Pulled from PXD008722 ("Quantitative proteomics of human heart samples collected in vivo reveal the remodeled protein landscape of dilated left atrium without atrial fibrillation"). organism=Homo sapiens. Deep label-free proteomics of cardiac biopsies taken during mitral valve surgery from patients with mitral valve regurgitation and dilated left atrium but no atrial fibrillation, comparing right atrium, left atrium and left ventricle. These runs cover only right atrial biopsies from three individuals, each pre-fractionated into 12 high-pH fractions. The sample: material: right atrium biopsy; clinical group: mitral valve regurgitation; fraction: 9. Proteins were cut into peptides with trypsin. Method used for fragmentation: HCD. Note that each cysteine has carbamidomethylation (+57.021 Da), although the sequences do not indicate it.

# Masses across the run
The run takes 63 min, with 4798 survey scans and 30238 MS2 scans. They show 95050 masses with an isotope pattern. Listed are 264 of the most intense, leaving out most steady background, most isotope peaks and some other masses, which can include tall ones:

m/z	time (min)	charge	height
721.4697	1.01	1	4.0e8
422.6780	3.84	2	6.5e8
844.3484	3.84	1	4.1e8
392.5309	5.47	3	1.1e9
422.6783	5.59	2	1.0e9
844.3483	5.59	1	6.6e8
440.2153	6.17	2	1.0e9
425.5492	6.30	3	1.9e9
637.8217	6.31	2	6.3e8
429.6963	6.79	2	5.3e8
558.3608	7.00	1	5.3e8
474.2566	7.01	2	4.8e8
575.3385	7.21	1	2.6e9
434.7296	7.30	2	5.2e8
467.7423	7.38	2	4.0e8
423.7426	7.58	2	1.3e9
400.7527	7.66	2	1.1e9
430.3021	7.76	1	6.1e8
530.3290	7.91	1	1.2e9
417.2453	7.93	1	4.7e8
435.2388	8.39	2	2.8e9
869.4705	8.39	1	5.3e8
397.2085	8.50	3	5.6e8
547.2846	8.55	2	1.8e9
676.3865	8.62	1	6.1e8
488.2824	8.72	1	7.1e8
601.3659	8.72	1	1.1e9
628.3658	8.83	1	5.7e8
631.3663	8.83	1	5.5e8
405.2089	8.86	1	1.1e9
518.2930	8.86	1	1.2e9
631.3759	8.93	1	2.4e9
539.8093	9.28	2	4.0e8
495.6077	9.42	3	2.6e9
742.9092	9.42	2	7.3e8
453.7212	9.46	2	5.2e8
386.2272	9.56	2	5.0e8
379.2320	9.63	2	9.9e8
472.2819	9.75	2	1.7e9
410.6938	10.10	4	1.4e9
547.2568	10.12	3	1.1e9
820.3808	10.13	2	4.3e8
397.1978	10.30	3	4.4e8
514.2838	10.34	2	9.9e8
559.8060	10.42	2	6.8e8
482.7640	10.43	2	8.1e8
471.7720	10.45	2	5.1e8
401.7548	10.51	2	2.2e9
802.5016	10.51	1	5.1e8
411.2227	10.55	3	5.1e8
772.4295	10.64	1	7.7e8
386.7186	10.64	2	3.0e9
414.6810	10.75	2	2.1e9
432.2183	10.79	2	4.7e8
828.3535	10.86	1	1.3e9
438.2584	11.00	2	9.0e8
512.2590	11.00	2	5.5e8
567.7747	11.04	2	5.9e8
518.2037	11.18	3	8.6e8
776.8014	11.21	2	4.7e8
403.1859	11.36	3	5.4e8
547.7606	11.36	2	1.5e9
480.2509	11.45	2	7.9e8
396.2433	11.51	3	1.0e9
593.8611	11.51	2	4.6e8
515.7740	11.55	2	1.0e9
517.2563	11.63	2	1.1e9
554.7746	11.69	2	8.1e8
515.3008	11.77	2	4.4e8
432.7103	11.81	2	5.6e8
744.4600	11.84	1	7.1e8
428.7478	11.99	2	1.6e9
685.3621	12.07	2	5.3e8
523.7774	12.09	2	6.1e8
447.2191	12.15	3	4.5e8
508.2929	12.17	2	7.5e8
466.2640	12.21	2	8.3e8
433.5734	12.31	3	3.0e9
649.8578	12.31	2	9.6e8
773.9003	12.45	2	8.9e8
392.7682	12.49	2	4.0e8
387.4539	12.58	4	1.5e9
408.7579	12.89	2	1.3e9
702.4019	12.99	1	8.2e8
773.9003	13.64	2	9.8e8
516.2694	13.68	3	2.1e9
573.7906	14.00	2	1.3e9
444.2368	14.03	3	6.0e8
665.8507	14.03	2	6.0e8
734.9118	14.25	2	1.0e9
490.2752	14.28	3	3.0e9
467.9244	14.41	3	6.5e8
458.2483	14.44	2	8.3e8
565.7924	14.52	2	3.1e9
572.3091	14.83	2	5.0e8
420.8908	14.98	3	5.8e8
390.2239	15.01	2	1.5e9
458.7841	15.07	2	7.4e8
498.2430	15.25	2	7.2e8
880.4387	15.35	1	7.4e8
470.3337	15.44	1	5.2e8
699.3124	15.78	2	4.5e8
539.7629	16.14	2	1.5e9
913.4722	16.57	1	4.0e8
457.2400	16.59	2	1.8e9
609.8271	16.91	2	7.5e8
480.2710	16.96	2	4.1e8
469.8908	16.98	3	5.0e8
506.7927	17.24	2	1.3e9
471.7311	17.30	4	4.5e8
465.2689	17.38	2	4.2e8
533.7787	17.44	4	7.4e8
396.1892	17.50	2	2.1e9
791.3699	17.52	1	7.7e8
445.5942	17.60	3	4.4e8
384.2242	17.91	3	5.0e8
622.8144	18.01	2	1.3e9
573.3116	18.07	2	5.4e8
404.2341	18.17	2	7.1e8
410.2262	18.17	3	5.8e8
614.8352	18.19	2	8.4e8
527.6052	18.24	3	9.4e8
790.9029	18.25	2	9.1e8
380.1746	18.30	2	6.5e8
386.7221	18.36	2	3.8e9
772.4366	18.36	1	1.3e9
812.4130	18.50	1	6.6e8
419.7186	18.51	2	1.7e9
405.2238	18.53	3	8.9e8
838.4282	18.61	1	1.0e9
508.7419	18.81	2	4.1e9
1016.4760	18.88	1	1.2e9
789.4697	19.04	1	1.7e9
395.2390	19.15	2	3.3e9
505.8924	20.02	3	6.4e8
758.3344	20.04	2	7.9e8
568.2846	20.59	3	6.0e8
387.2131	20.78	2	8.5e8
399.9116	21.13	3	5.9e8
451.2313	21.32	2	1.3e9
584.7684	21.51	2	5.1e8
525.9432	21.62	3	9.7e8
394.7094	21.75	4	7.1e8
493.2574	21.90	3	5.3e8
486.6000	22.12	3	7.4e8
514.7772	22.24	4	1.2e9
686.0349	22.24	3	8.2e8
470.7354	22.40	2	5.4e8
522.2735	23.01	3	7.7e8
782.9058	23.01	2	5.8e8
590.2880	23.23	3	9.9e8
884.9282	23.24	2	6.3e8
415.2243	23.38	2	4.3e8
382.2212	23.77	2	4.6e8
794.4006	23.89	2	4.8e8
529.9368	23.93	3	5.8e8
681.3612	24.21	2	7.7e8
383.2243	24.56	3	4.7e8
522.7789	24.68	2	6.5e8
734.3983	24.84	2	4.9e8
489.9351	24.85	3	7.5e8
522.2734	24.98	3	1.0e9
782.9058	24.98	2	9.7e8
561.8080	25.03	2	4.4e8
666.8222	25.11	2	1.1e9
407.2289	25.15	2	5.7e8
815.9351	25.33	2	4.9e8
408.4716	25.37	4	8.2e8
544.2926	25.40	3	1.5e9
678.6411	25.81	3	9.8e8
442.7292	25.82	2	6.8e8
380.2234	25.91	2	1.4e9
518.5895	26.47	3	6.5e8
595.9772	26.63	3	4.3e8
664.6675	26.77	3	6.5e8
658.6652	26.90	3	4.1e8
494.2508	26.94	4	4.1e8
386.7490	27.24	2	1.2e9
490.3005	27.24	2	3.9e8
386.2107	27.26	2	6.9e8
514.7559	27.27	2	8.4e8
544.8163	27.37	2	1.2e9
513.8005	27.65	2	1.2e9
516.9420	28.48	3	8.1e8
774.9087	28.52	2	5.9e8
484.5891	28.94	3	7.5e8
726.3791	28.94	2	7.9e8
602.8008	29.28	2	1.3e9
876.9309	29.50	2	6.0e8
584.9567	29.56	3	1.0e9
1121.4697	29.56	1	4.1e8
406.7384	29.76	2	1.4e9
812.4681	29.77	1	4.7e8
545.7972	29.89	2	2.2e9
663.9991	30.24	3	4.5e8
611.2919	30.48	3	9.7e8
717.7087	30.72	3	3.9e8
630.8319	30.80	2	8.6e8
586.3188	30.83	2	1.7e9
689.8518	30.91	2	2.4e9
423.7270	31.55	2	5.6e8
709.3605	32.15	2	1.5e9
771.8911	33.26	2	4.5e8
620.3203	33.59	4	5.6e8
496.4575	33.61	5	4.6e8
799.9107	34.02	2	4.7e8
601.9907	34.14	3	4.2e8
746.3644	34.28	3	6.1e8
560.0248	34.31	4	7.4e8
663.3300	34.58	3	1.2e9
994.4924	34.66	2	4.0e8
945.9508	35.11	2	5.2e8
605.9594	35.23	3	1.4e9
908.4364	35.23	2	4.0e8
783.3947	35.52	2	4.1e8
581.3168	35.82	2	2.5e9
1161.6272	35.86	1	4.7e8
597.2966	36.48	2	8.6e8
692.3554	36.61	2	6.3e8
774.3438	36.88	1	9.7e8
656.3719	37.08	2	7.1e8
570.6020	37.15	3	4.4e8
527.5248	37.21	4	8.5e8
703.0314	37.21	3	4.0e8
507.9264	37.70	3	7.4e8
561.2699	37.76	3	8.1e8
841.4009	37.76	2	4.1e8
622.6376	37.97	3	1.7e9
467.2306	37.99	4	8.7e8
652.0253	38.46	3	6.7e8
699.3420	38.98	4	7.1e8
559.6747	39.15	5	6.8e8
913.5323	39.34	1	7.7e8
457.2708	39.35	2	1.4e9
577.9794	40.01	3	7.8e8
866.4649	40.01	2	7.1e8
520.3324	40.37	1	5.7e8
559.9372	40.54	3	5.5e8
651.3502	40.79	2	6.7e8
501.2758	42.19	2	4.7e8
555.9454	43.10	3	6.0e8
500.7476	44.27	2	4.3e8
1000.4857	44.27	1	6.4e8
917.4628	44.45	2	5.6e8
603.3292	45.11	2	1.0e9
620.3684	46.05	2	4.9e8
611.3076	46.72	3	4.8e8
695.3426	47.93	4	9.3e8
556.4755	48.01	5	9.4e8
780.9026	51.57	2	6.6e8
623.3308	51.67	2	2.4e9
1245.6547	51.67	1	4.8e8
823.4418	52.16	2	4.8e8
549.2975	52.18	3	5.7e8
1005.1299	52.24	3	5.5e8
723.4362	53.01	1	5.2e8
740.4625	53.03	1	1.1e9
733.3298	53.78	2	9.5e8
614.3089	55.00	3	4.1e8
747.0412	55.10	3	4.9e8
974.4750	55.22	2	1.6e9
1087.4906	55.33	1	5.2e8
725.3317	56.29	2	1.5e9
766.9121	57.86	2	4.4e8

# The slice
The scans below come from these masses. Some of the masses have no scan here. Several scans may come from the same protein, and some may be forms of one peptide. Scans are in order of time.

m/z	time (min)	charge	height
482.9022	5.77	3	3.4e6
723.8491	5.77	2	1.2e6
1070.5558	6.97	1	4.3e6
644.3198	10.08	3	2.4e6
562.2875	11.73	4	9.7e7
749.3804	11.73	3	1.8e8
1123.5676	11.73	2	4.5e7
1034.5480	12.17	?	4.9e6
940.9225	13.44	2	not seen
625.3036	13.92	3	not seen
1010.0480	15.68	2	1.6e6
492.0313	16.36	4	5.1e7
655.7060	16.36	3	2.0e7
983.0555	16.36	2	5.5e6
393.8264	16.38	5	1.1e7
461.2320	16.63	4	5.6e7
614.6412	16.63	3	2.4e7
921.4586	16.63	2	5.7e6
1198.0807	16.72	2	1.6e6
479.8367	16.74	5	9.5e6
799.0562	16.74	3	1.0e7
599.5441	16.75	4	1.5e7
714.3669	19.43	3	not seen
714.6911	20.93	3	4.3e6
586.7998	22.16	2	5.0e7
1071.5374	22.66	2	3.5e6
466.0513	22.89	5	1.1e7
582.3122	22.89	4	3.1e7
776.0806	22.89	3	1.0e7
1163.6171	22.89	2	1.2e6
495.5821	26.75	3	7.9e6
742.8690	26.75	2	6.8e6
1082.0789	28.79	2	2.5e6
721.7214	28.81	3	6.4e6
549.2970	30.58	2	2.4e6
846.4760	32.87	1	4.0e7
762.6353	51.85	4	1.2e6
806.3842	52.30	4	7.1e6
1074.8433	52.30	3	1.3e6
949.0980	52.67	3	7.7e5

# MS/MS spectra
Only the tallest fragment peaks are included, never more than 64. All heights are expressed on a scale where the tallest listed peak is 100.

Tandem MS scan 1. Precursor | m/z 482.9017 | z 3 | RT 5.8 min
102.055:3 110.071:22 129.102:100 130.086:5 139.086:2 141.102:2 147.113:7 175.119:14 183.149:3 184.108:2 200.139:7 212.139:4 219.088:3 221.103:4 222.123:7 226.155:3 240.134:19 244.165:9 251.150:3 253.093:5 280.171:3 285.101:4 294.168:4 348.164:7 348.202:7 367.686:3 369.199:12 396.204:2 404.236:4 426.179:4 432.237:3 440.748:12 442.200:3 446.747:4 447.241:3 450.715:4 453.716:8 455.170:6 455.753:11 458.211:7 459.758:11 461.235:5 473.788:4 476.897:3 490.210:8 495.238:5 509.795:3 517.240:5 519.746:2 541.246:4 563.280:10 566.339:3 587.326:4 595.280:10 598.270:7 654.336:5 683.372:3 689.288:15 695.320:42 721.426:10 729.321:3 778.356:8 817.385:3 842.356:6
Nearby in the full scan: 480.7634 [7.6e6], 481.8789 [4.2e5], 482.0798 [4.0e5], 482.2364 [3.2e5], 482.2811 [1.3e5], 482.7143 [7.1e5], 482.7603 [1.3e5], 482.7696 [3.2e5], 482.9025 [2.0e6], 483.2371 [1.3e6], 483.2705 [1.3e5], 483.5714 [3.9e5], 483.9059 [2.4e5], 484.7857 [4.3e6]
Interpretation: EKPLHM(+15.99)PGGDGHR, high
Assignments:
ion	m/z
y1	175.119
y3	369.199
y5	541.246
y6	598.270
y7	695.320
y7^2	348.164
y8	842.356
y9^2	490.210
y11^2	595.280
y8-CH4SO	778.356
y9-CH4SO^2	458.211
y11-CH4SO^2	563.280
b2-H2O	240.134
b5-H2O	587.326
b5-H2O^2	294.168
b6-H2O^2	367.686
a1	102.055
p-H2O^3	476.897
internal PLH	348.202
internal PLHM(+15.99)	495.238
immonium H	110.071

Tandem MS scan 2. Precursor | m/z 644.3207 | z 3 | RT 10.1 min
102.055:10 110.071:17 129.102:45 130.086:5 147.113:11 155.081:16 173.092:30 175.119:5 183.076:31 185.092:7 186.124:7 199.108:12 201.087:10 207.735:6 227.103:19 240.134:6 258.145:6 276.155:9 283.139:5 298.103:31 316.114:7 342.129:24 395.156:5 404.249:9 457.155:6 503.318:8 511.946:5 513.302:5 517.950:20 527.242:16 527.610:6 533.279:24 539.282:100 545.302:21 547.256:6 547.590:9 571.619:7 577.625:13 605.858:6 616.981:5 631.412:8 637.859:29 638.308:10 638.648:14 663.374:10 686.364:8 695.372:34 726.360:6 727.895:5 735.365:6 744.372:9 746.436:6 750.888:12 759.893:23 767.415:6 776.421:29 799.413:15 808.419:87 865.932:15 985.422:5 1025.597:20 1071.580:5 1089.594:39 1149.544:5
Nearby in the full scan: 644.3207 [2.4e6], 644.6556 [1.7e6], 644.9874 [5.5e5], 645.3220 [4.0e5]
Interpretation: EADPEDGKPVM(+15.99)DKVKEK, high
Assignments:
ion	m/z
y1	147.113
y2	276.155
y3	404.249
y4	503.318
y5	631.412
y6	746.436
y9	1089.594
y9^2	545.302
y11^2	637.859
y12^2	695.372
y13^2	759.893
y14^2	808.419
y14^3	539.282
y15^2	865.932
y15^3	577.625
b2	201.087
b3	316.114
y1-H2O	129.102
y1-NH3	130.086
y2-H2O	258.145
y9-CH4SO	1025.597
y9-H2O	1071.580
y9-CH4SO^2	513.302
y11-CH4SO^2	605.858
y12-CH4SO^2	663.374
y12-H2O^2	686.364
y13-CH4SO^2	727.895
y13-H2O^2	750.888
y14-CH4SO^2	776.421
y14-H2O^2	799.413
b2-H2O	183.076
b3-H2O	298.103
b4-H2O	395.156
a1	102.055
a2	173.092
p-H2O^3	638.308
p-NH3^3	638.648
internal GK	186.124
internal PE-CO	199.108
internal PE	227.103
internal DPE	342.129
internal DPED	457.155
internal PEDGK	527.242

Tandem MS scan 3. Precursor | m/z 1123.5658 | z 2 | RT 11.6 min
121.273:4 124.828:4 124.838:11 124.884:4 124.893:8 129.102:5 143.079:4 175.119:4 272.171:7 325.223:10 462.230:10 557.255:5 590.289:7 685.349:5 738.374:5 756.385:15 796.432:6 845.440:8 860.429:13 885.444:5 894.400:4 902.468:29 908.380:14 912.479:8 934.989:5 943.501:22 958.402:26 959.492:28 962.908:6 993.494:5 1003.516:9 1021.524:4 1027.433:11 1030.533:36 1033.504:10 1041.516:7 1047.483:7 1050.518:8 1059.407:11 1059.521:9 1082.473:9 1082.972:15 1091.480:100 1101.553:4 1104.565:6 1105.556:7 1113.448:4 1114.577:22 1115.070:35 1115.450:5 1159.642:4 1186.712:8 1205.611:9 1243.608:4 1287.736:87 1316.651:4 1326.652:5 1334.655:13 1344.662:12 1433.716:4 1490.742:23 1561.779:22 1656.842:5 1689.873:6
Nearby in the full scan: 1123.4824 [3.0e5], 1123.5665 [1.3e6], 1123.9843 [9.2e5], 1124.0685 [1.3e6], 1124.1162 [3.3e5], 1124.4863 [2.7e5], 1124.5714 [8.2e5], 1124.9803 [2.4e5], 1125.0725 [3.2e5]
Interpretation: ADSSPVKAGVETTTPSKQSNNK, high
Assignments:
ion	m/z
y4	462.230
y5	590.289
y8	902.468
y9	1003.516
y10	1104.565
y11	1205.611
y12	1334.655
y13	1433.716
y14	1490.742
y15	1561.779
y16	1689.873
y16^2	845.440
y18^2	943.501
y20^2	1030.533
b6	557.255
b7	685.349
b8	756.385
b10	912.479
b11	1041.516
b13	1243.608
b14	1344.662
b17	1656.842
b20^2	993.494
b21^2	1050.518
y1-H2O	129.102
y8-NH3	885.444
y12-H2O	1316.651
y18-NH3^2	934.989
y20-H2O^2	1021.524
b8-H2O	738.374
b14-H2O	1326.652
internal PVK	325.223

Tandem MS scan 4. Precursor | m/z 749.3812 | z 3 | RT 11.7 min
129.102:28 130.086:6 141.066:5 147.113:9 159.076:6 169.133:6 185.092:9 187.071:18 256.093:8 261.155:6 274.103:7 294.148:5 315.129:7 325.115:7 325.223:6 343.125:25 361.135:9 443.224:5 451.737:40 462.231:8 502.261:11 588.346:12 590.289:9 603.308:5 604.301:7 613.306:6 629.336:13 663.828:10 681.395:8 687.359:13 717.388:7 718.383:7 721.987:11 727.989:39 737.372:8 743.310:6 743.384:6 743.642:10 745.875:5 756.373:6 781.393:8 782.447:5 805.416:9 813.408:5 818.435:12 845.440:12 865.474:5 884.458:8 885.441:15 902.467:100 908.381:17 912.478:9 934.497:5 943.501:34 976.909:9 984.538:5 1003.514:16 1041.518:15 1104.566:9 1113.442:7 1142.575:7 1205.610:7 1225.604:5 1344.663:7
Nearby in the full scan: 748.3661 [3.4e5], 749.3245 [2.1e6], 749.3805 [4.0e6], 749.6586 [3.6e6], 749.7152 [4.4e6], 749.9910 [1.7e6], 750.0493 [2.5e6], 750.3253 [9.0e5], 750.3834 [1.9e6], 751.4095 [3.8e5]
Same neutral mass as scan 3, at another charge and at about the same time. Shared peaks include scan 3's y4, y5, y8, y9, y10, y11, y16^2 and y18^2.
Interpretation: ADSSPVKAGVETTTPSKQSNNK, high
Assignments:
ion	m/z
y1	147.113
y2	261.155
y4	462.231
y5	590.289
y6	718.383
y7	805.416
y8	902.467
y8^2	451.737
y9	1003.514
y9^2	502.261
y10	1104.566
y11	1205.610
y11^2	603.308
y14^2	745.875
y15^2	781.393
y16^2	845.440
y18^2	943.501
y20^3	687.359
b2	187.071
b3	274.103
b4	361.135
b9	813.408
b10	912.478
b11	1041.518
b12	1142.575
b14	1344.663
y1-H2O	129.102
y1-NH3	130.086
y8-H2O	884.458
y8-NH3	885.441
y8-NH3^2	443.224
y18-H2O^2	934.497
b3-H2O	256.093
b4-H2O	343.125
b13-H2O	1225.604
b13-H2O^2	613.306
b14-H2O^2	663.828
a2	159.076
internal SP	185.092
internal PVK	325.223

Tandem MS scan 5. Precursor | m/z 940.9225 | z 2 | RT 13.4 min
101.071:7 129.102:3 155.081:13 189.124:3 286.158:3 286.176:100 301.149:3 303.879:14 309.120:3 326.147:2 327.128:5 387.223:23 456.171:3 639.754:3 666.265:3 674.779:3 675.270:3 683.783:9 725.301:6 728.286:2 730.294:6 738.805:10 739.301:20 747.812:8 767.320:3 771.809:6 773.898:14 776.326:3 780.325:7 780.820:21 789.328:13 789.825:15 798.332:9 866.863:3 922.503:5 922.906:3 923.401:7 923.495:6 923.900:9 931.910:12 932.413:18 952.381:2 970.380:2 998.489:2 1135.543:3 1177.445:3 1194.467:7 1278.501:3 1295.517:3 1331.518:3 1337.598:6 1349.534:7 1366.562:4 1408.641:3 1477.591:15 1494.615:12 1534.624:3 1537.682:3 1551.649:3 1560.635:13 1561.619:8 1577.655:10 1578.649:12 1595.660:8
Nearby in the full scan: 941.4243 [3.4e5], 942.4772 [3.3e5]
Interpretation: QSQEASN(+0.98)HSSHTAQTPGI, high
Assignments:
ion	m/z
y2	189.124
y3	286.176
y4	387.223
y10	998.489
y11	1135.543
y13	1337.598
y14	1408.641
y15	1537.682
b9	970.380
b11	1194.467
b12	1295.517
b13	1366.562
b13^2	683.783
b14	1494.615
b14^2	747.812
b15	1595.660
b15^2	798.332
b3-H2O	326.147
b3-NH3	327.128
b4-NH3	456.171
b7-H2O	728.286
b9-H2O	952.381
b11-NH3	1177.445
b12-NH3	1278.501
b12-NH3^2	639.754
b13-NH3	1349.534
b13-H2O^2	674.779
b13-NH3^2	675.270
b14-NH3	1477.591
b14-H2O^2	738.805
b14-NH3^2	739.301
b15-H2O	1577.655
b15-NH3	1578.649
b15-H2O^2	789.328
b15-NH3^2	789.825
b17-NH3^2	866.863
a1	101.071
p-H2O^2	931.910
p-NH3^2	932.413
internal PG	155.081
internal TAQ	301.149

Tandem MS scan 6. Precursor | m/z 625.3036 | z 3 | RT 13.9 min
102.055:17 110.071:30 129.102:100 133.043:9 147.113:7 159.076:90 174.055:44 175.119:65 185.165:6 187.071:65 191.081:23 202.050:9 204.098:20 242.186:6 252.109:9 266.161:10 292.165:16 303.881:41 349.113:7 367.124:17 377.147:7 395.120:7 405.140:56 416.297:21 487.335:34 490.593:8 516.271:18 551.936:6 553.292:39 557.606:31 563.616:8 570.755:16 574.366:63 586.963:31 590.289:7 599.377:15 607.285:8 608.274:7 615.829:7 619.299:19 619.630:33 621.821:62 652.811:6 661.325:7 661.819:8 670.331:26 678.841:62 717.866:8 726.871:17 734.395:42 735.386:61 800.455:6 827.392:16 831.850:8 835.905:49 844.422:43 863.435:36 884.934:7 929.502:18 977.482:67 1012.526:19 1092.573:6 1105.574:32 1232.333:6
Interpretation: DAW(+31.99)LNHKNECSAIKR, fairly high
Assignments:
ion	m/z
y1	175.119
y3	416.297
y4	487.335
y5	574.366
y6	734.395
y7	863.435
y8	977.482
y9	1105.574
y9^2	553.292
y10^2	621.821
y11^2	678.841
y12^2	735.386
y12^3	490.593
y13^2	844.422
y14^3	586.963
b2	187.071
b3	405.140
b9^2	570.755
y11-NH3^2	670.331
y12-NH3^2	726.871
y13-NH3^2	835.905
a2	159.076
a3	377.147
p-H2O^3	619.299
p-NH3^3	619.630
internal IK	242.186
internal NH	252.109
internal HK	266.161
immonium E	102.055
immonium H	110.071
immonium C(cam)	133.043

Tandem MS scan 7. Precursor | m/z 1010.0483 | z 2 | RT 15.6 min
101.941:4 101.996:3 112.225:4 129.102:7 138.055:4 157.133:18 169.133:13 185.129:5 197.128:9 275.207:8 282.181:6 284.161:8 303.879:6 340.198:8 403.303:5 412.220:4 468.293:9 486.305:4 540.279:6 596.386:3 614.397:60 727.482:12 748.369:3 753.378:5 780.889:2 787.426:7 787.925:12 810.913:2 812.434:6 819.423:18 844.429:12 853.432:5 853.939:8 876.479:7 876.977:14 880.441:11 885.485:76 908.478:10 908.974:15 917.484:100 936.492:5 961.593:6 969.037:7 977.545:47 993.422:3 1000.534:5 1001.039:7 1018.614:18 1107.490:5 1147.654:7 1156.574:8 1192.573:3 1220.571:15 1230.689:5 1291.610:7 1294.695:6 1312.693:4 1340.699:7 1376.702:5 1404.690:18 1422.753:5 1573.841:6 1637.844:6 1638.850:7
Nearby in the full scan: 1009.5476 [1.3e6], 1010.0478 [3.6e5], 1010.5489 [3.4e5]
Interpretation: AIPVSQQM(+15.99)EGPHLPNKKK at M+1, high
Assignments:
ion	m/z
y2	275.207
y3	403.303
y5	614.397
y6	727.482
y8	961.593
y9	1018.614
y10	1147.654
y11	1294.695
y12	1422.753
y14	1637.844
y14^2	819.423
y16^2	917.484
b2	185.129
b3	282.181
b12	1291.610
b13	1404.690
b17^2	936.492
y1-H2O	129.102
y11-CH4SO	1230.689
y14-CH4SO	1573.841
y14-CH4SO^2	787.426
y14-NH3^2	810.913
y16-CH4SO^2	885.485
y16-H2O^2	908.478
y16-NH3^2	908.974
b13-CH4SO	1340.699
a2	157.133
a13	1376.702
p-CH4SO^2	977.545
p-H2O^2	1000.534
p-NH3^2	1001.039
internal PV-CO	169.133
internal PV	197.128
internal PVS	284.161
internal PNK	340.198
internal PVSQ	412.220
internal PNKK	468.293
internal PVSQQ	540.279
y14-CH4SO^2 isotope	787.925
y14 isotope	1638.850

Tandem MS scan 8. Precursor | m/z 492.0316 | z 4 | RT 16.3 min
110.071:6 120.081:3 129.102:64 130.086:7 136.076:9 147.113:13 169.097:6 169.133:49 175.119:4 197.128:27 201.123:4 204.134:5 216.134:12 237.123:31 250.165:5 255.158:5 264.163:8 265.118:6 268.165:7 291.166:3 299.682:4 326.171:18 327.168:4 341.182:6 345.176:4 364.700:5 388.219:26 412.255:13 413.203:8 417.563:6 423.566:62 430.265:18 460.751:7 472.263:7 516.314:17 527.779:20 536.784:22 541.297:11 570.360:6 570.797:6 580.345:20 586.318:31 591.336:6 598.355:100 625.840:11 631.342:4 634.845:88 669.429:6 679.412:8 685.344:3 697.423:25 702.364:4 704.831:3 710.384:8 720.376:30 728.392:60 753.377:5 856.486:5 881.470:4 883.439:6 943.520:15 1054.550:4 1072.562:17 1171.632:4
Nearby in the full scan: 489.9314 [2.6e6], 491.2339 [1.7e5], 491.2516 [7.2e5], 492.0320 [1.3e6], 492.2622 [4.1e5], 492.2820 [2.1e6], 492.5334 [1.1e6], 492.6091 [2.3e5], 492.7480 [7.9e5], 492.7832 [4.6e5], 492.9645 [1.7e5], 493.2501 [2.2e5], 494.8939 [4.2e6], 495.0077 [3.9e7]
Interpretation: KSLTPAVPVESKPDKPSGK, high
Assignments:
ion	m/z
y1	147.113
y2	204.134
y3	291.166
y4	388.219
y5	516.314
y6	631.342
y7	728.392
y7^2	364.700
y8	856.486
y9	943.520
y9^2	472.263
y10	1072.562
y10^2	536.784
y11	1171.632
y11^2	586.318
y12^2	634.845
y12^3	423.566
b2	216.134
b4	430.265
b5^2	264.163
b6	598.355
b6^2	299.682
b7	697.423
y1-H2O	129.102
y1-NH3	130.086
y7-H2O	710.384
y10-H2O	1054.550
y10-H2O^2	527.779
y12-H2O^2	625.840
b4-H2O	412.255
b5-H2O^2	255.158
b6-H2O	580.345
b7-H2O	679.412
a6	570.360
a7	669.429
internal PA	169.097
internal VP-CO	169.133
internal VP	197.128
internal SL	201.123
internal PAV	268.165
internal PVE	326.171
internal ESK-H2O	327.168
internal KPD	341.182
internal ESK	345.176
internal PVES	413.203
internal PVESK	541.297

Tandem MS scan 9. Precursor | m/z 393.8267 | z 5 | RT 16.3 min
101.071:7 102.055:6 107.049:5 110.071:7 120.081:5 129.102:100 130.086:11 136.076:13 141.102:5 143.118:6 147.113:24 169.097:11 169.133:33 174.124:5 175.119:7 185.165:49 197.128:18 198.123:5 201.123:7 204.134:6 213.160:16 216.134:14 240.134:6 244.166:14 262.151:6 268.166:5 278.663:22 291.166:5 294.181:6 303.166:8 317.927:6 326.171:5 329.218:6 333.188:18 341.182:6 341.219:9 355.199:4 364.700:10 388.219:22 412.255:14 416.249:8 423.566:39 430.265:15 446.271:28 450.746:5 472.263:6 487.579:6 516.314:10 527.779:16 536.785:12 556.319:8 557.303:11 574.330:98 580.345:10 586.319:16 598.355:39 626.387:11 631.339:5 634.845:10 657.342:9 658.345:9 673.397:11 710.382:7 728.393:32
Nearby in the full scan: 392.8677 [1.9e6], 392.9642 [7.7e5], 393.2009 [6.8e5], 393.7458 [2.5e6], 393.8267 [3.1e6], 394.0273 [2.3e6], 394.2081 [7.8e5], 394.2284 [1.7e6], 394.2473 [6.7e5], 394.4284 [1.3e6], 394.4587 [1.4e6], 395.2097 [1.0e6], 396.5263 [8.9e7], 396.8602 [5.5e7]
Same neutral mass as scan 8, in a different charge state and at about the same time. Recurring here: scan 8's y6, y7, y7^2, y9^2, y10^2, y11^2, y12^2 and y12^3.
Interpretation: KSLTPAVPVESKPDKPSGK, high
Assignments:
ion	m/z
y1	147.113
y2	204.134
y3	291.166
y4	388.219
y5	516.314
y6	631.339
y7	728.393
y7^2	364.700
y9^2	472.263
y10^2	536.785
y11^2	586.319
y12^2	634.845
y12^3	423.566
b2	216.134
b3	329.218
b4	430.265
b6	598.355
y1-H2O	129.102
y1-NH3	130.086
y7-H2O	710.382
y10-H2O^2	527.779
b2-H2O	198.123
b4-H2O	412.255
b6-H2O	580.345
internal PAV	268.166
internal PVE	326.171
internal KPD	341.182
immonium E	102.055

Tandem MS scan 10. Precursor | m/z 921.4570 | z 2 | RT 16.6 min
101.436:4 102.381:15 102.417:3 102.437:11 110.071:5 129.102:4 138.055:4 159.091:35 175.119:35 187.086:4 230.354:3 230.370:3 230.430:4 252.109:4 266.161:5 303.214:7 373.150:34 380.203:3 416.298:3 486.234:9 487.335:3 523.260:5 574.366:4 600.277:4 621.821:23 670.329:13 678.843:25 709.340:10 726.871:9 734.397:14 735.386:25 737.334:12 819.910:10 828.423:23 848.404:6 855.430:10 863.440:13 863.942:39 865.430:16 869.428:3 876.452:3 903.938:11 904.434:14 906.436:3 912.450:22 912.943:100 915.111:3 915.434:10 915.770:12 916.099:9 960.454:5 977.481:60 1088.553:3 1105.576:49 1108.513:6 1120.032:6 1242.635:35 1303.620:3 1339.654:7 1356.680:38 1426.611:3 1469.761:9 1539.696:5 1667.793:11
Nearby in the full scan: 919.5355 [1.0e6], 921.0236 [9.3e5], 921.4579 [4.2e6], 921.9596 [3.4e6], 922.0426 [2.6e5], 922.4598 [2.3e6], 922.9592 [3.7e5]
Against scan 6, the neutral mass is about 31.99 Da lighter. Recurring here: scan 6's y5, y6, y7, y8, y9, y10^2, y11^2 and y12^2. Shifted by that mass, divided by the ion's charge: scan 6's b3 to 373.150, y13^2 to 828.423.
Interpretation: DAWLNHKNECSAIKR, high
Assignments:
ion	m/z
y1	175.119
y2	303.214
y3	416.298
y4	487.335
y5	574.366
y6	734.397
y7	863.440
y8	977.481
y9	1105.576
y10	1242.635
y10^2	621.821
y11	1356.680
y11^2	678.843
y12	1469.761
y12^2	735.386
y13^2	828.423
y14^2	863.942
b3	373.150
b4	486.234
b5	600.277
b6	737.334
b7	865.430
b9	1108.513
b12	1426.611
b13	1539.696
b14	1667.793
y8-NH3	960.454
y9-NH3	1088.553
y11-NH3	1339.654
y11-NH3^2	670.329
y12-NH3^2	726.871
y13-NH3^2	819.910
y14-NH3^2	855.430
b7-NH3	848.404
a6	709.340
p-H2O^2	912.450
p-NH3^2	912.943
internal NH	252.109
internal HK	266.161
internal NHK	380.203
immonium H	110.071
immonium W	159.091

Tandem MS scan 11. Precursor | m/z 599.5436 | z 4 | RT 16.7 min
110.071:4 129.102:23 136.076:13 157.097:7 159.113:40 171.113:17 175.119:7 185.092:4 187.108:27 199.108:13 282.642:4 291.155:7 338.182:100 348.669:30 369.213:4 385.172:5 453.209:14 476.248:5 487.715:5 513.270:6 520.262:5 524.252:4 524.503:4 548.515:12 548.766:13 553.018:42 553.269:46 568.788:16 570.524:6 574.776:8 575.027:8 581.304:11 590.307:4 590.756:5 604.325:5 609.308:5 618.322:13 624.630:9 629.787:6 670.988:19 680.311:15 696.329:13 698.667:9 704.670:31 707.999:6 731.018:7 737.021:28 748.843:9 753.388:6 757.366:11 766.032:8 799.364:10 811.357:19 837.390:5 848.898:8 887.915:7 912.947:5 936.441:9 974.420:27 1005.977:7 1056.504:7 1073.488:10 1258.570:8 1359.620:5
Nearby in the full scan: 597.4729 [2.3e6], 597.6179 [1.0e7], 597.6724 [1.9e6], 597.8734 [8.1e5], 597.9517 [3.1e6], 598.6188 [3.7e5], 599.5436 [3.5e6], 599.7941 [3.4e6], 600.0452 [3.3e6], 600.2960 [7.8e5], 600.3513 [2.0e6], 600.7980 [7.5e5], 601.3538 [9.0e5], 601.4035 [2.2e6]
Interpretation: VSPTGEKVTHTGQVYDDKDYR, high
Assignments:
ion	m/z
y1	175.119
y2	338.182
y3	453.209
y4	581.304
y4^2	291.155
y5	696.329
y5^2	348.669
y6	811.357
y7	974.420
y7^2	487.715
y8	1073.488
y10	1258.570
y10^2	629.787
y11	1359.620
y11^2	680.311
y12^2	748.843
y13^2	799.364
y14^2	848.898
y15^2	912.947
y17^2	1005.977
y17^3	670.988
y18^2	1056.504
y18^3	704.670
y19^3	737.021
y19^4	553.018
y20^3	766.032
y20^4	574.776
b2	187.108
y4-NH3^2	282.642
a2	159.113
internal SP-CO	157.097
internal PT-CO	171.113
internal SP	185.092
internal PT	199.108
internal PTGE	385.172
internal PTGEK	513.270
immonium H	110.071
immonium Y	136.076
y19^4 isotope	553.269
y20^4 isotope	575.027

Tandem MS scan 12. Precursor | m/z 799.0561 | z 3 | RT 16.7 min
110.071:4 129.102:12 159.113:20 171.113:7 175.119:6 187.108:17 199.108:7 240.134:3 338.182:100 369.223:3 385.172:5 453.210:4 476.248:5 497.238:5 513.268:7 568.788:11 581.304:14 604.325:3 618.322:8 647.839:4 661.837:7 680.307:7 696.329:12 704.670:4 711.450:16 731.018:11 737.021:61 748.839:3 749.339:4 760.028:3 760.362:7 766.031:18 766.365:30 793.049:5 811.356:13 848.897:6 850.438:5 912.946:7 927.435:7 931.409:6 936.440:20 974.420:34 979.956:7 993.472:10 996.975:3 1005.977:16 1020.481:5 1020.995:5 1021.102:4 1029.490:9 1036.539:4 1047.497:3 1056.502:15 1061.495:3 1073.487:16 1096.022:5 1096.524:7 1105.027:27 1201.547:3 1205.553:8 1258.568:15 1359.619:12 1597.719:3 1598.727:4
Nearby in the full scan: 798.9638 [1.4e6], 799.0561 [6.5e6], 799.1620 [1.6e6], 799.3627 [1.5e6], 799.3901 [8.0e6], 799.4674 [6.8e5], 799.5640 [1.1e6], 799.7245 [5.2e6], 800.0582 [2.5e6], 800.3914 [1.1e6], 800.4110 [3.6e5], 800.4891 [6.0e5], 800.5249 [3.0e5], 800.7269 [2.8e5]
The same neutral mass as scan 11, in a different charge state and at about the same time. Recurring here: that scan's y12^2, y14^2, y15^2, y17^2, y18^2, y18^3, y19^3 and y20^3.
Interpretation: VSPTGEKVTHTGQVYDDKDYR, high
Assignments:
ion	m/z
y1	175.119
y2	338.182
y3	453.210
y4	581.304
y5	696.329
y6	811.356
y7	974.420
y8	1073.487
y9	1201.547
y10	1258.568
y11	1359.619
y11^2	680.307
y12^2	748.839
y13	1597.719
y14^2	848.897
y15^2	912.946
y17^2	1005.977
y18^2	1056.502
y18^3	704.670
y19^2	1105.027
y19^3	737.021
y20^3	766.031
b2	187.108
b10	1036.539
b13^2	661.837
b19^2	1029.490
y17-H2O^2	996.975
y18-H2O^2	1047.497
y19-H2O^2	1096.022
y19-NH3^2	1096.524
b19-H2O^2	1020.481
a2	159.113
p-H2O^3	793.049
internal PT-CO	171.113
internal PT	199.108
internal PTGE	385.172
internal PTGEK	513.268
immonium H	110.071
y12^2 isotope	749.339
y20^3 isotope	766.365
y13 isotope	1598.727

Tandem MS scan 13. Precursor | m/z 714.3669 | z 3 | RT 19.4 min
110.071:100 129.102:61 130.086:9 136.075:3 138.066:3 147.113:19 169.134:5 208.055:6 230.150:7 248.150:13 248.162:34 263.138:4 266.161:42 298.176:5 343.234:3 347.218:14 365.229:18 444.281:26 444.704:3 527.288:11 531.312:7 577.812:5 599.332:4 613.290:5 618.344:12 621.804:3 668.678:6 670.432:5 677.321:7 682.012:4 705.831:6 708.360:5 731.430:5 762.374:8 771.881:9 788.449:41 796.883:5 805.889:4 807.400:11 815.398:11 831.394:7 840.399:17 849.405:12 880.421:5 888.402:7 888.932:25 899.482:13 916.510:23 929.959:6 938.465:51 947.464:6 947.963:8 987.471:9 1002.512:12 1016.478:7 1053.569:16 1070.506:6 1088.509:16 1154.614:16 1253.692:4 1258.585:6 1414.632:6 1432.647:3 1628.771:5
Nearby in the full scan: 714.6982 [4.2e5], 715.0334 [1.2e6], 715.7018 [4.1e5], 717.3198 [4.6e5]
Interpretation: HKVYACEVTHQGLSSPVTK, high
Assignments:
ion	m/z
y1	147.113
y2	248.162
y4	444.281
y5	531.312
y6	618.344
y7	731.430
y8	788.449
y9	916.510
y10	1053.569
y10^2	527.288
y11	1154.614
y11^2	577.812
y12	1253.692
y14^2	771.881
y15^2	807.400
y16^2	888.932
y17^2	938.465
y18^2	1002.512
y18^3	668.678
b2	266.161
b3	365.229
b5	599.332
b7	888.402
b7^2	444.704
b8	987.471
b9	1088.509
b10^2	613.290
b11^2	677.321
b12^2	705.831
b13^2	762.374
b14^2	805.889
b15^2	849.405
b17^2	947.464
y1-H2O	129.102
y1-NH3	130.086
y2-H2O	230.150
y9-NH3	899.482
y16-NH3^2	880.421
y17-NH3^2	929.959
b2-H2O	248.150
b3-H2O	347.218
b9-H2O	1070.506
b14-H2O^2	796.883
b15-H2O^2	840.399
p-H2O^3	708.360
internal VY	263.138
internal PVT	298.176
immonium H	110.071
immonium Y	136.075
b17^2 isotope	947.963

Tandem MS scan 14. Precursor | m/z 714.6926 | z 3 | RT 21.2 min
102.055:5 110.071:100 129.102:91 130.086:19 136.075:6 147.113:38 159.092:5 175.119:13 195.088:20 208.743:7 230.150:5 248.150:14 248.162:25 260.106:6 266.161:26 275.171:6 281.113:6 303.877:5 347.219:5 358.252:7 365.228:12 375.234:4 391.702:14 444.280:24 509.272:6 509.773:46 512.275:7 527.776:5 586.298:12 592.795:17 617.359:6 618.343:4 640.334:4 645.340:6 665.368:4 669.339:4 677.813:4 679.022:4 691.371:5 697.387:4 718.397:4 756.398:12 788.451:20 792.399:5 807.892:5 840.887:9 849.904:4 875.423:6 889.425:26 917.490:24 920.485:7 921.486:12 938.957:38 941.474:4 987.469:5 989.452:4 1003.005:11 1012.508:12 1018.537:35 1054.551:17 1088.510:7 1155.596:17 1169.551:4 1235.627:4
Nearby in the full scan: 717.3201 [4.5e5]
Against scan 13, this peptide measures about 0.98 Da heavier. Shared peaks include that scan's b3, b8, b9, y1, y2, y4, y6 and y8. Moved by the same mass, divided by the ion's charge: that scan's b11^2 to 677.813, b15^2 to 849.904, y9 to 917.490, y10 to 1054.551, y10^2 to 527.776.
Interpretation: HKVYACEVTHQ(+0.98)GLSSPVTK, high
Assignments:
ion	m/z
y1	147.113
y2	248.162
y4	444.280
y6	618.343
y8	788.451
y9	917.490
y10	1054.551
y10^2	527.776
y11	1155.596
y15^2	807.892
y16^2	889.425
y17^2	938.957
y18^2	1003.005
b2	266.161
b3	365.228
b8	987.469
b9	1088.510
b11^2	677.813
b15^2	849.904
y1-H2O	129.102
y1-NH3	130.086
y2-H2O	230.150
b2-H2O	248.150
b3-H2O	347.219
b15-H2O^2	840.887
immonium E	102.055
immonium H	110.071
immonium Y	136.075

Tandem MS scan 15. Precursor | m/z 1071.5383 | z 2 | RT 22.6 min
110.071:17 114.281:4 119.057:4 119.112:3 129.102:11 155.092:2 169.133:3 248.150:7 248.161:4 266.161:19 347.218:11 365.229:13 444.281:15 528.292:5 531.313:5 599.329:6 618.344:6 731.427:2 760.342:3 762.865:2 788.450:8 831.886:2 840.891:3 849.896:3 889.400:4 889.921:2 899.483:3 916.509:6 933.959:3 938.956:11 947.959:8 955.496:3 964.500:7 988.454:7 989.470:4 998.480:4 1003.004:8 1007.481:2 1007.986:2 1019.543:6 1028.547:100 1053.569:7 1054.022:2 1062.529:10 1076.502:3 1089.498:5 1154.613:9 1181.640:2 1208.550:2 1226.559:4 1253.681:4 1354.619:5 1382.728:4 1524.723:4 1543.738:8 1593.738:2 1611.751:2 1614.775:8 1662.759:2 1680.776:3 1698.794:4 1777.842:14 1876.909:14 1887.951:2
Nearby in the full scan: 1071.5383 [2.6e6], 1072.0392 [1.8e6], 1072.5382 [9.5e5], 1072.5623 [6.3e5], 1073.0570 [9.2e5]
Interpretation: no confident match

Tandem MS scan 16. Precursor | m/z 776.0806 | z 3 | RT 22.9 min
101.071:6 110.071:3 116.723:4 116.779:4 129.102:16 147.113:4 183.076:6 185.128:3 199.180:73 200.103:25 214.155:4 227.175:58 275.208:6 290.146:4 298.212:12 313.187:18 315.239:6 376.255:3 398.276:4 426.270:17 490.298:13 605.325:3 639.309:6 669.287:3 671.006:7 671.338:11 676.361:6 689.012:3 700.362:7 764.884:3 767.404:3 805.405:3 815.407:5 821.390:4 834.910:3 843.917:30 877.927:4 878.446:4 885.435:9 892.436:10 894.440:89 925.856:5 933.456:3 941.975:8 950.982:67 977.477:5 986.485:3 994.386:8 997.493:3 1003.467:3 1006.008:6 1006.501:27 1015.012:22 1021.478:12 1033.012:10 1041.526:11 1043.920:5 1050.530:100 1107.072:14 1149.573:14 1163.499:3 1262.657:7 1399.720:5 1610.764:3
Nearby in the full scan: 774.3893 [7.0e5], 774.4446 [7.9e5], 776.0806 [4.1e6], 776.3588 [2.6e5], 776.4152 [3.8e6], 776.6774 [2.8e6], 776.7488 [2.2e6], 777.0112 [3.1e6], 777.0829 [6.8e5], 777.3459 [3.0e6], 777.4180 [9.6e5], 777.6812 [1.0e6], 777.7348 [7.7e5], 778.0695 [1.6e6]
Interpretation: ILAQITGTEHLKESEADNTKK, high
Assignments:
ion	m/z
y1	147.113
y2	275.208
y3	376.255
y4	490.298
y5	605.325
y6	676.361
y7	805.405
y8	892.436
y9	1021.478
y10	1149.573
y11	1262.657
y12	1399.720
y12^2	700.362
y13^2	764.884
y14^2	815.407
y15^2	843.917
y16^2	894.440
y17^2	950.982
y18^2	1015.012
y19^2	1050.530
y20^2	1107.072
b2	227.175
b3	298.212
b4	426.270
y1-H2O	129.102
y9-H2O	1003.467
y15-H2O^2	834.910
y16-H2O^2	885.435
y17-H2O^2	941.975
y18-H2O^2	1006.008
y18-NH3^2	1006.501
y19-H2O^2	1041.526
a2	199.180
a4	398.276
internal LA	185.128
internal AQ	200.103
internal LAQ	313.187
immonium Q	101.071
immonium H	110.071

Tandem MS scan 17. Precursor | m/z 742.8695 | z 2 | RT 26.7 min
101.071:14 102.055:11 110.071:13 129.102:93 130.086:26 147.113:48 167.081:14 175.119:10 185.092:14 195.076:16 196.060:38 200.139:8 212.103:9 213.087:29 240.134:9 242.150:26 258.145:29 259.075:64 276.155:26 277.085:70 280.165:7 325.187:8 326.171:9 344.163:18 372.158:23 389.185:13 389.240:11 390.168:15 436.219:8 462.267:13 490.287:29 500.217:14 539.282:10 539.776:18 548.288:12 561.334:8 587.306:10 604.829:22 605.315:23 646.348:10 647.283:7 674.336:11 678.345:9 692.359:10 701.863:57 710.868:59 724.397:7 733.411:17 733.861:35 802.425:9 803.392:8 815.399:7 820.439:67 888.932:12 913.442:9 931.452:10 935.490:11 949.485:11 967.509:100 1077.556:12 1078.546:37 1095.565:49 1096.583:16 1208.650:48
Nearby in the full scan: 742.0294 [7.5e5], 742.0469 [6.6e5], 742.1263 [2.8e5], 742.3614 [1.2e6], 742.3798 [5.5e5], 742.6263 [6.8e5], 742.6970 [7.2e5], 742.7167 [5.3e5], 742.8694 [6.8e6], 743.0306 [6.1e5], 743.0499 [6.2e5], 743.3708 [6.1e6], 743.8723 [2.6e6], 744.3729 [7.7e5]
Interpretation: EM(+15.99)IQFSKDTLEK, high
Assignments:
ion	m/z
y1	147.113
y2	276.155
y3	389.240
y4	490.287
y5	605.315
y6	733.411
y7	820.439
y8	967.509
y9	1095.565
y9^2	548.288
y10	1208.650
y10^2	604.829
y11^2	678.345
b2	277.085
b3	390.168
y1-H2O	129.102
y1-NH3	130.086
y2-H2O	258.145
y5-H2O	587.306
y7-H2O	802.425
y9-H2O	1077.556
y9-NH3	1078.546
y9-H2O^2	539.282
y9-NH3^2	539.776
y11-CH4SO^2	646.348
b2-CH4SO	213.087
b2-H2O	259.075
b3-CH4SO	326.171
b3-H2O	372.158
b4-H2O	500.217
b5-H2O	647.283
b8-CH4SO	931.452
a1	102.055
p-CH4SO^2	710.868
p-H2O^2	733.861
internal IQ	242.150
internal M(+15.99)IQ	389.185
immonium Q	101.071

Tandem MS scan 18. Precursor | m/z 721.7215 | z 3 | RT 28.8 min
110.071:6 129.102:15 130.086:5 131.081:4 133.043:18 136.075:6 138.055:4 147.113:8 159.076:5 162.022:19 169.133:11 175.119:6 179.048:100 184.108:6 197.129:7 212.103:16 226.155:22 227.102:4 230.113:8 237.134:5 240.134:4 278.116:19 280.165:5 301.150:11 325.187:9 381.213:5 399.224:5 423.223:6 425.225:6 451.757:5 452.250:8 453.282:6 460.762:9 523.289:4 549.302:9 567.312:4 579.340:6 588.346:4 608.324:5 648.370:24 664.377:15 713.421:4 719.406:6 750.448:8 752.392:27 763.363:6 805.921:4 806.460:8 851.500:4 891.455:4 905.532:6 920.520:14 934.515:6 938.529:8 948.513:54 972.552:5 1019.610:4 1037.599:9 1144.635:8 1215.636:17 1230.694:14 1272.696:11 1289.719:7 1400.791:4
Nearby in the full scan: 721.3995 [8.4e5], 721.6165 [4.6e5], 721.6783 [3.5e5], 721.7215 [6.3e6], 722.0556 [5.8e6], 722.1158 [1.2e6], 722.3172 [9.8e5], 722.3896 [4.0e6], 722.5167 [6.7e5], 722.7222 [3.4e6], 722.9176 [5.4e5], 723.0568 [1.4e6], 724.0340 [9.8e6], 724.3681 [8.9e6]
Interpretation: ASAAPKPEPVPVQKPTVTSVC, high
Assignments:
ion	m/z
y1	179.048
y2	278.116
y7	763.363
y8	891.455
y11	1215.636
y11^2	608.324
b2	159.076
b3	230.113
b4	301.150
b8	752.392
b9^2	425.225
b10	948.513
b11^2	523.289
b12	1144.635
b13	1272.696
b14	1400.791
b3-H2O	212.103
b19-H2O^2	934.515
a2	131.081
a10	920.520
internal PV-CO	169.133
internal PV	197.129
internal PK	226.155
internal PE	227.102
internal AAP	240.134
internal PVQ	325.187
internal PTVT	399.224
internal PEPV	423.223
internal PKPE	452.250
internal PVQK	453.282
internal PKPEP	549.302
internal PKPEPV	648.370
immonium C(cam)	133.043

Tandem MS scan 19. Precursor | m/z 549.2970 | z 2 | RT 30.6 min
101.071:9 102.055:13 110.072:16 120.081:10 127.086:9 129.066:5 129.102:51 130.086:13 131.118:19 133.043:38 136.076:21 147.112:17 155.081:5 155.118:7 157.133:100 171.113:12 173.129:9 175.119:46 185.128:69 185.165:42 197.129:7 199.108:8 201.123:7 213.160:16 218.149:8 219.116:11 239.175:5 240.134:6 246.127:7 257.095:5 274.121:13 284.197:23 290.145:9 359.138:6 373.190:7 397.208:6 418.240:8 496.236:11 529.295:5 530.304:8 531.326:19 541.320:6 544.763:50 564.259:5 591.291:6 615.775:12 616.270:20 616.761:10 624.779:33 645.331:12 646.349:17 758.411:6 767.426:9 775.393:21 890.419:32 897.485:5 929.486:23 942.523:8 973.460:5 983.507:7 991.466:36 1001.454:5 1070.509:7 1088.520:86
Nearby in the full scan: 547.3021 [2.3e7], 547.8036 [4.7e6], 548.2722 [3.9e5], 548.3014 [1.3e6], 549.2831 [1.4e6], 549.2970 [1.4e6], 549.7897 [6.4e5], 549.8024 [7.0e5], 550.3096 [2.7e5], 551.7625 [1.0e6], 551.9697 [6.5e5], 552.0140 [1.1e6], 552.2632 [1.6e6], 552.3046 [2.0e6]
Interpretation: no reliable match
Several fragments fit a peptide of similar m/z: AIVICPTDEDLKDR, 3+, precursor 548.95. Ions: y1 175.119, b2 185.128, b3 284.197, y2 290.145, y3 418.240, y4 531.326, y5 646.349, y6 775.393, y7 890.419, y8 991.466, y9 1088.520

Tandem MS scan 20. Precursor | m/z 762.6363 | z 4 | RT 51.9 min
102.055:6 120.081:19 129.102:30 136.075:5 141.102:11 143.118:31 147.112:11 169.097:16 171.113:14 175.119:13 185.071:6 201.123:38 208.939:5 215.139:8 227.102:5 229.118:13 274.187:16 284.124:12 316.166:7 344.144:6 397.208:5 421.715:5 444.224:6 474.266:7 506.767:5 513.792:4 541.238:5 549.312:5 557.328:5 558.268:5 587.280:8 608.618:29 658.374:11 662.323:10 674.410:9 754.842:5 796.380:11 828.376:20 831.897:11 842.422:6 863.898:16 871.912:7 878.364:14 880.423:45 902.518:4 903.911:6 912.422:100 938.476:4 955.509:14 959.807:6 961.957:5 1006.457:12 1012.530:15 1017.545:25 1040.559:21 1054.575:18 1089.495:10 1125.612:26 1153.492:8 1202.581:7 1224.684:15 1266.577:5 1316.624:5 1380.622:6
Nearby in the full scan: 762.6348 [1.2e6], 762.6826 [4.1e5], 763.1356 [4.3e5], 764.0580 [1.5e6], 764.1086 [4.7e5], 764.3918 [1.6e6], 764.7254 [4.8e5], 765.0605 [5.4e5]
Interpretation: AVGPEITKTDLVPAFQNLM(+15.99)KDCEAEVR, high
Assignments:
ion	m/z
y1	175.119
y2	274.187
y4	474.266
y7	878.364
y8	1006.457
y9	1153.492
y10	1266.577
y11	1380.622
y12^2	754.842
y13^2	828.376
y14^2	863.898
y15^2	912.422
y15^3	608.618
y16^2	961.957
y25^3	959.807
b2	171.113
b10	1012.530
b10^2	506.767
b11	1125.612
b12	1224.684
y9-CH4SO	1089.495
y10-CH4SO	1202.581
y11-CH4SO	1316.624
y13-CH4SO^2	796.380
y14-CH4SO^2	831.897
y15-CH4SO^2	880.423
y15-NH3^2	903.911
a2	143.118
internal PA-CO	141.102
internal PA	169.097
internal DL-CO	201.123
internal IT	215.139
internal PE	227.102
internal DL	229.118
internal GPE	284.124
internal PAF	316.166
internal GPEI	397.208
internal PAFQ	444.224
internal PAFQN	558.268
immonium E	102.055
immonium F	120.081

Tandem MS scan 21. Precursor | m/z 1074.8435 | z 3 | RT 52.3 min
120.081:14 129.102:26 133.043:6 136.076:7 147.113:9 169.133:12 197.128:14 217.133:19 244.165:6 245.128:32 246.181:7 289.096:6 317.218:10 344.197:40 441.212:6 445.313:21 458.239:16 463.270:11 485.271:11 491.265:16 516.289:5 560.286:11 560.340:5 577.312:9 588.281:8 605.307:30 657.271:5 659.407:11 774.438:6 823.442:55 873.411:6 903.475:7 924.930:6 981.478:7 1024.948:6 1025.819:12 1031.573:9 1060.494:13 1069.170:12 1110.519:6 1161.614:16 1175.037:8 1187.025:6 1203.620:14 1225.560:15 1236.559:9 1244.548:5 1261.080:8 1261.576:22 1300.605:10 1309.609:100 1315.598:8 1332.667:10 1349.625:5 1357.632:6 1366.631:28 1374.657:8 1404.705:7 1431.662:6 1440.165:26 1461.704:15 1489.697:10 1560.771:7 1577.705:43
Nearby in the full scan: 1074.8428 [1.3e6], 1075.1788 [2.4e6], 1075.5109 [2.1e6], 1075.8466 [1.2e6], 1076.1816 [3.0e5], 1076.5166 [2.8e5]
Interpretation: FPVFNPATEEELCQVEEGDKEDVDKAVK, high
Assignments:
ion	m/z
y1	147.113
y2	246.181
y3	317.218
y4	445.313
y5	560.340
y6	659.407
y7	774.438
y8	903.475
y9	1031.573
y9^2	516.289
y11	1203.620
y12	1332.667
y13	1461.704
y14	1560.771
y16^2	924.930
y17^2	981.478
y19^2	1110.519
y20^2	1175.037
y21^2	1225.560
y22^2	1261.080
y23^2	1309.609
y24^2	1366.631
y25^2	1440.165
y26^2	1489.697
y27^3	1025.819
b2	245.128
b3	344.197
b4	491.265
b5	605.307
b11	1261.576
b12	1374.657
y1-H2O	129.102
y23-H2O^2	1300.605
y25-NH3^2	1431.662
b5-NH3	588.281
b11-NH3	1244.548
b12-NH3	1357.632
a2	217.133
a4	463.270
a5	577.312
p-NH3^3	1069.170
internal PV-CO	169.133
internal PV	197.128
internal CQ	289.096
internal PVFN	458.239
internal PATEEE	657.271
immonium F	120.081
immonium C(cam)	133.043

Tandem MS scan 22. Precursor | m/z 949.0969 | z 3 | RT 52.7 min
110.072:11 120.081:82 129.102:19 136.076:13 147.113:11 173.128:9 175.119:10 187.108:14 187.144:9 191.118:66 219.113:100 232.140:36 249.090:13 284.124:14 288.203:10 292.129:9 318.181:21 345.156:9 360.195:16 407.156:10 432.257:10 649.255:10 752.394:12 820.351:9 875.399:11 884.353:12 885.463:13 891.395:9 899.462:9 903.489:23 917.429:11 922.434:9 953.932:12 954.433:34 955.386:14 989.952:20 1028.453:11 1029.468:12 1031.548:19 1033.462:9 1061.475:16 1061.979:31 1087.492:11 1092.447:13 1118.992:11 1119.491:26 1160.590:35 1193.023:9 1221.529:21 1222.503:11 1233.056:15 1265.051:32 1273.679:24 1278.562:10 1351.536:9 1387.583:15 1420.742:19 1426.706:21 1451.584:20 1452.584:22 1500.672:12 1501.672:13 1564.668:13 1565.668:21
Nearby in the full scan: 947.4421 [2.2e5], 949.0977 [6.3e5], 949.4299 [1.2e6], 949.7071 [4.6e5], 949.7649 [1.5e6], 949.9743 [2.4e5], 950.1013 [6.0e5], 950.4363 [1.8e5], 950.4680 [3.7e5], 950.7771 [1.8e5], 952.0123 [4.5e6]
Interpretation: AFVSGFDGSAGTAIITEEHAAM(+15.99)W(+31.99)TDGR, fairly high
Assignments:
ion	m/z
y1	175.119
y2	232.140
y7	884.353
y8	955.386
y9	1092.447
y12	1451.584
y13	1564.668
y17^2	953.932
y20^2	1061.475
y21^2	1118.992
b2	219.113
b3	318.181
y5-NH3	649.255
y8-CH4SO	891.395
y9-CH4SO	1028.453
y12-CH4SO	1387.583
y13-CH4SO	1500.672
a2	191.118
internal SGF	292.129
internal SGFD	407.156
immonium H	110.072
immonium F	120.081
y20^2 isotope	1061.979
y21^2 isotope	1119.491
y12 isotope	1452.584
y13-CH4SO isotope	1501.672
y13 isotope	1565.668

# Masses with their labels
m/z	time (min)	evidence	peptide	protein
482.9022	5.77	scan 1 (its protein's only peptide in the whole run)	EKPLHM(+15.99)PGGDGHR	SLC4A3 (rests on one peptide)
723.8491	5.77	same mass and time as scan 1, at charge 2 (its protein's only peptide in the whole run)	EKPLHM(+15.99)PGGDGHR	SLC4A3 (rests on one peptide)
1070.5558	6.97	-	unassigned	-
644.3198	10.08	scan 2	EADPEDGKPVM(+15.99)DKVKEK	CAST
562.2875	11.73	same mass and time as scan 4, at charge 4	ADSSPVKAGVETTTPSKQSNNK	IGLC2 (or a close relative)
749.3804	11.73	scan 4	ADSSPVKAGVETTTPSKQSNNK	IGLC2 (or a close relative)
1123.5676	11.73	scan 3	ADSSPVKAGVETTTPSKQSNNK	IGLC2 (or a close relative)
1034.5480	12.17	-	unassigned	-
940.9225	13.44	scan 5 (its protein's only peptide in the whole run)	QSQEASN(+0.98)HSSHTAQTPGI	MRPL17 (rests on one peptide)
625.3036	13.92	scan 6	DAW(+31.99)LNHKNECSAIKR	SMYD1
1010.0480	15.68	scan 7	AIPVSQQM(+15.99)EGPHLPNKKK at M+1	CAST
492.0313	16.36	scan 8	KSLTPAVPVESKPDKPSGK	CAST
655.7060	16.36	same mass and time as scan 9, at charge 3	KSLTPAVPVESKPDKPSGK	CAST
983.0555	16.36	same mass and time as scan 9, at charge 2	KSLTPAVPVESKPDKPSGK	CAST
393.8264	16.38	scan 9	KSLTPAVPVESKPDKPSGK	CAST
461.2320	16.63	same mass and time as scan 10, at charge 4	DAWLNHKNECSAIKR	SMYD1
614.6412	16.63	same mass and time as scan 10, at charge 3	DAWLNHKNECSAIKR	SMYD1
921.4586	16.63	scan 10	DAWLNHKNECSAIKR	SMYD1
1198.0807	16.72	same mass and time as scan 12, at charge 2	VSPTGEKVTHTGQVYDDKDYR	NDUFS6
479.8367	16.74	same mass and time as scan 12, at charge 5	VSPTGEKVTHTGQVYDDKDYR	NDUFS6
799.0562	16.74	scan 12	VSPTGEKVTHTGQVYDDKDYR	NDUFS6
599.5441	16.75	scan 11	VSPTGEKVTHTGQVYDDKDYR	NDUFS6
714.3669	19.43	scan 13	HKVYACEVTHQGLSSPVTK	Immunoglobulin kappa light chain (P0DOX7) (or a close relative)
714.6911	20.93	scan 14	HKVYACEVTHQ(+0.98)GLSSPVTK	Immunoglobulin kappa light chain (P0DOX7) (or a close relative)
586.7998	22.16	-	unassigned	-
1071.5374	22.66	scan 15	unassigned	-
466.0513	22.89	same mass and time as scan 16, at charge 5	ILAQITGTEHLKESEADNTKK	PDLIM5 (or a close relative)
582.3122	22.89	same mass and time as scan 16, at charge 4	ILAQITGTEHLKESEADNTKK	PDLIM5 (or a close relative)
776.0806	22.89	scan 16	ILAQITGTEHLKESEADNTKK	PDLIM5 (or a close relative)
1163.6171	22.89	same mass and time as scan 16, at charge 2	ILAQITGTEHLKESEADNTKK	PDLIM5 (or a close relative)
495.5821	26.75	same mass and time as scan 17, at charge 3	EM(+15.99)IQFSKDTLEK	SMYD1
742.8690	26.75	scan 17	EM(+15.99)IQFSKDTLEK	SMYD1
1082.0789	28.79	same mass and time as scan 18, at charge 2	ASAAPKPEPVPVQKPTVTSVC	PDLIM5 (or a close relative)
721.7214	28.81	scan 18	ASAAPKPEPVPVQKPTVTSVC	PDLIM5 (or a close relative)
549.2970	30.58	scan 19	unassigned	-
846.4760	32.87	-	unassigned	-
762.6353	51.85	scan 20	AVGPEITKTDLVPAFQNLM(+15.99)KDCEAEVR	PPP2R1A
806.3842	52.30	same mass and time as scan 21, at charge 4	FPVFNPATEEELCQVEEGDKEDVDKAVK	ALDH1A1
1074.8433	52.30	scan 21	FPVFNPATEEELCQVEEGDKEDVDKAVK	ALDH1A1
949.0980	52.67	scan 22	AFVSGFDGSAGTAIITEEHAAM(+15.99)W(+31.99)TDGR	XPNPEP1

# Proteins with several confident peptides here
- Scans 2, 7, 8 and 9: 3 peptides of Calpastatin (CAST, P20810). These scans cover residues 8-25, 132-150 and 445-461 of its 708 residues.
- Scans 6, 10 and 17: 2 peptides of Histone-lysine N-methyltransferase SMYD1 (SMYD1, Q8NB12). These scans cover residues 81-95 and 304-315 of its 490 residues.
- Scans 16 and 18: 2 peptides of Isoform 6 of PDZ and LIM domain protein 5 (PDLIM5, Q96HC4-6). These scans cover residues 84-104 and 182-202 of its 625 residues. Each could also come from a close relative.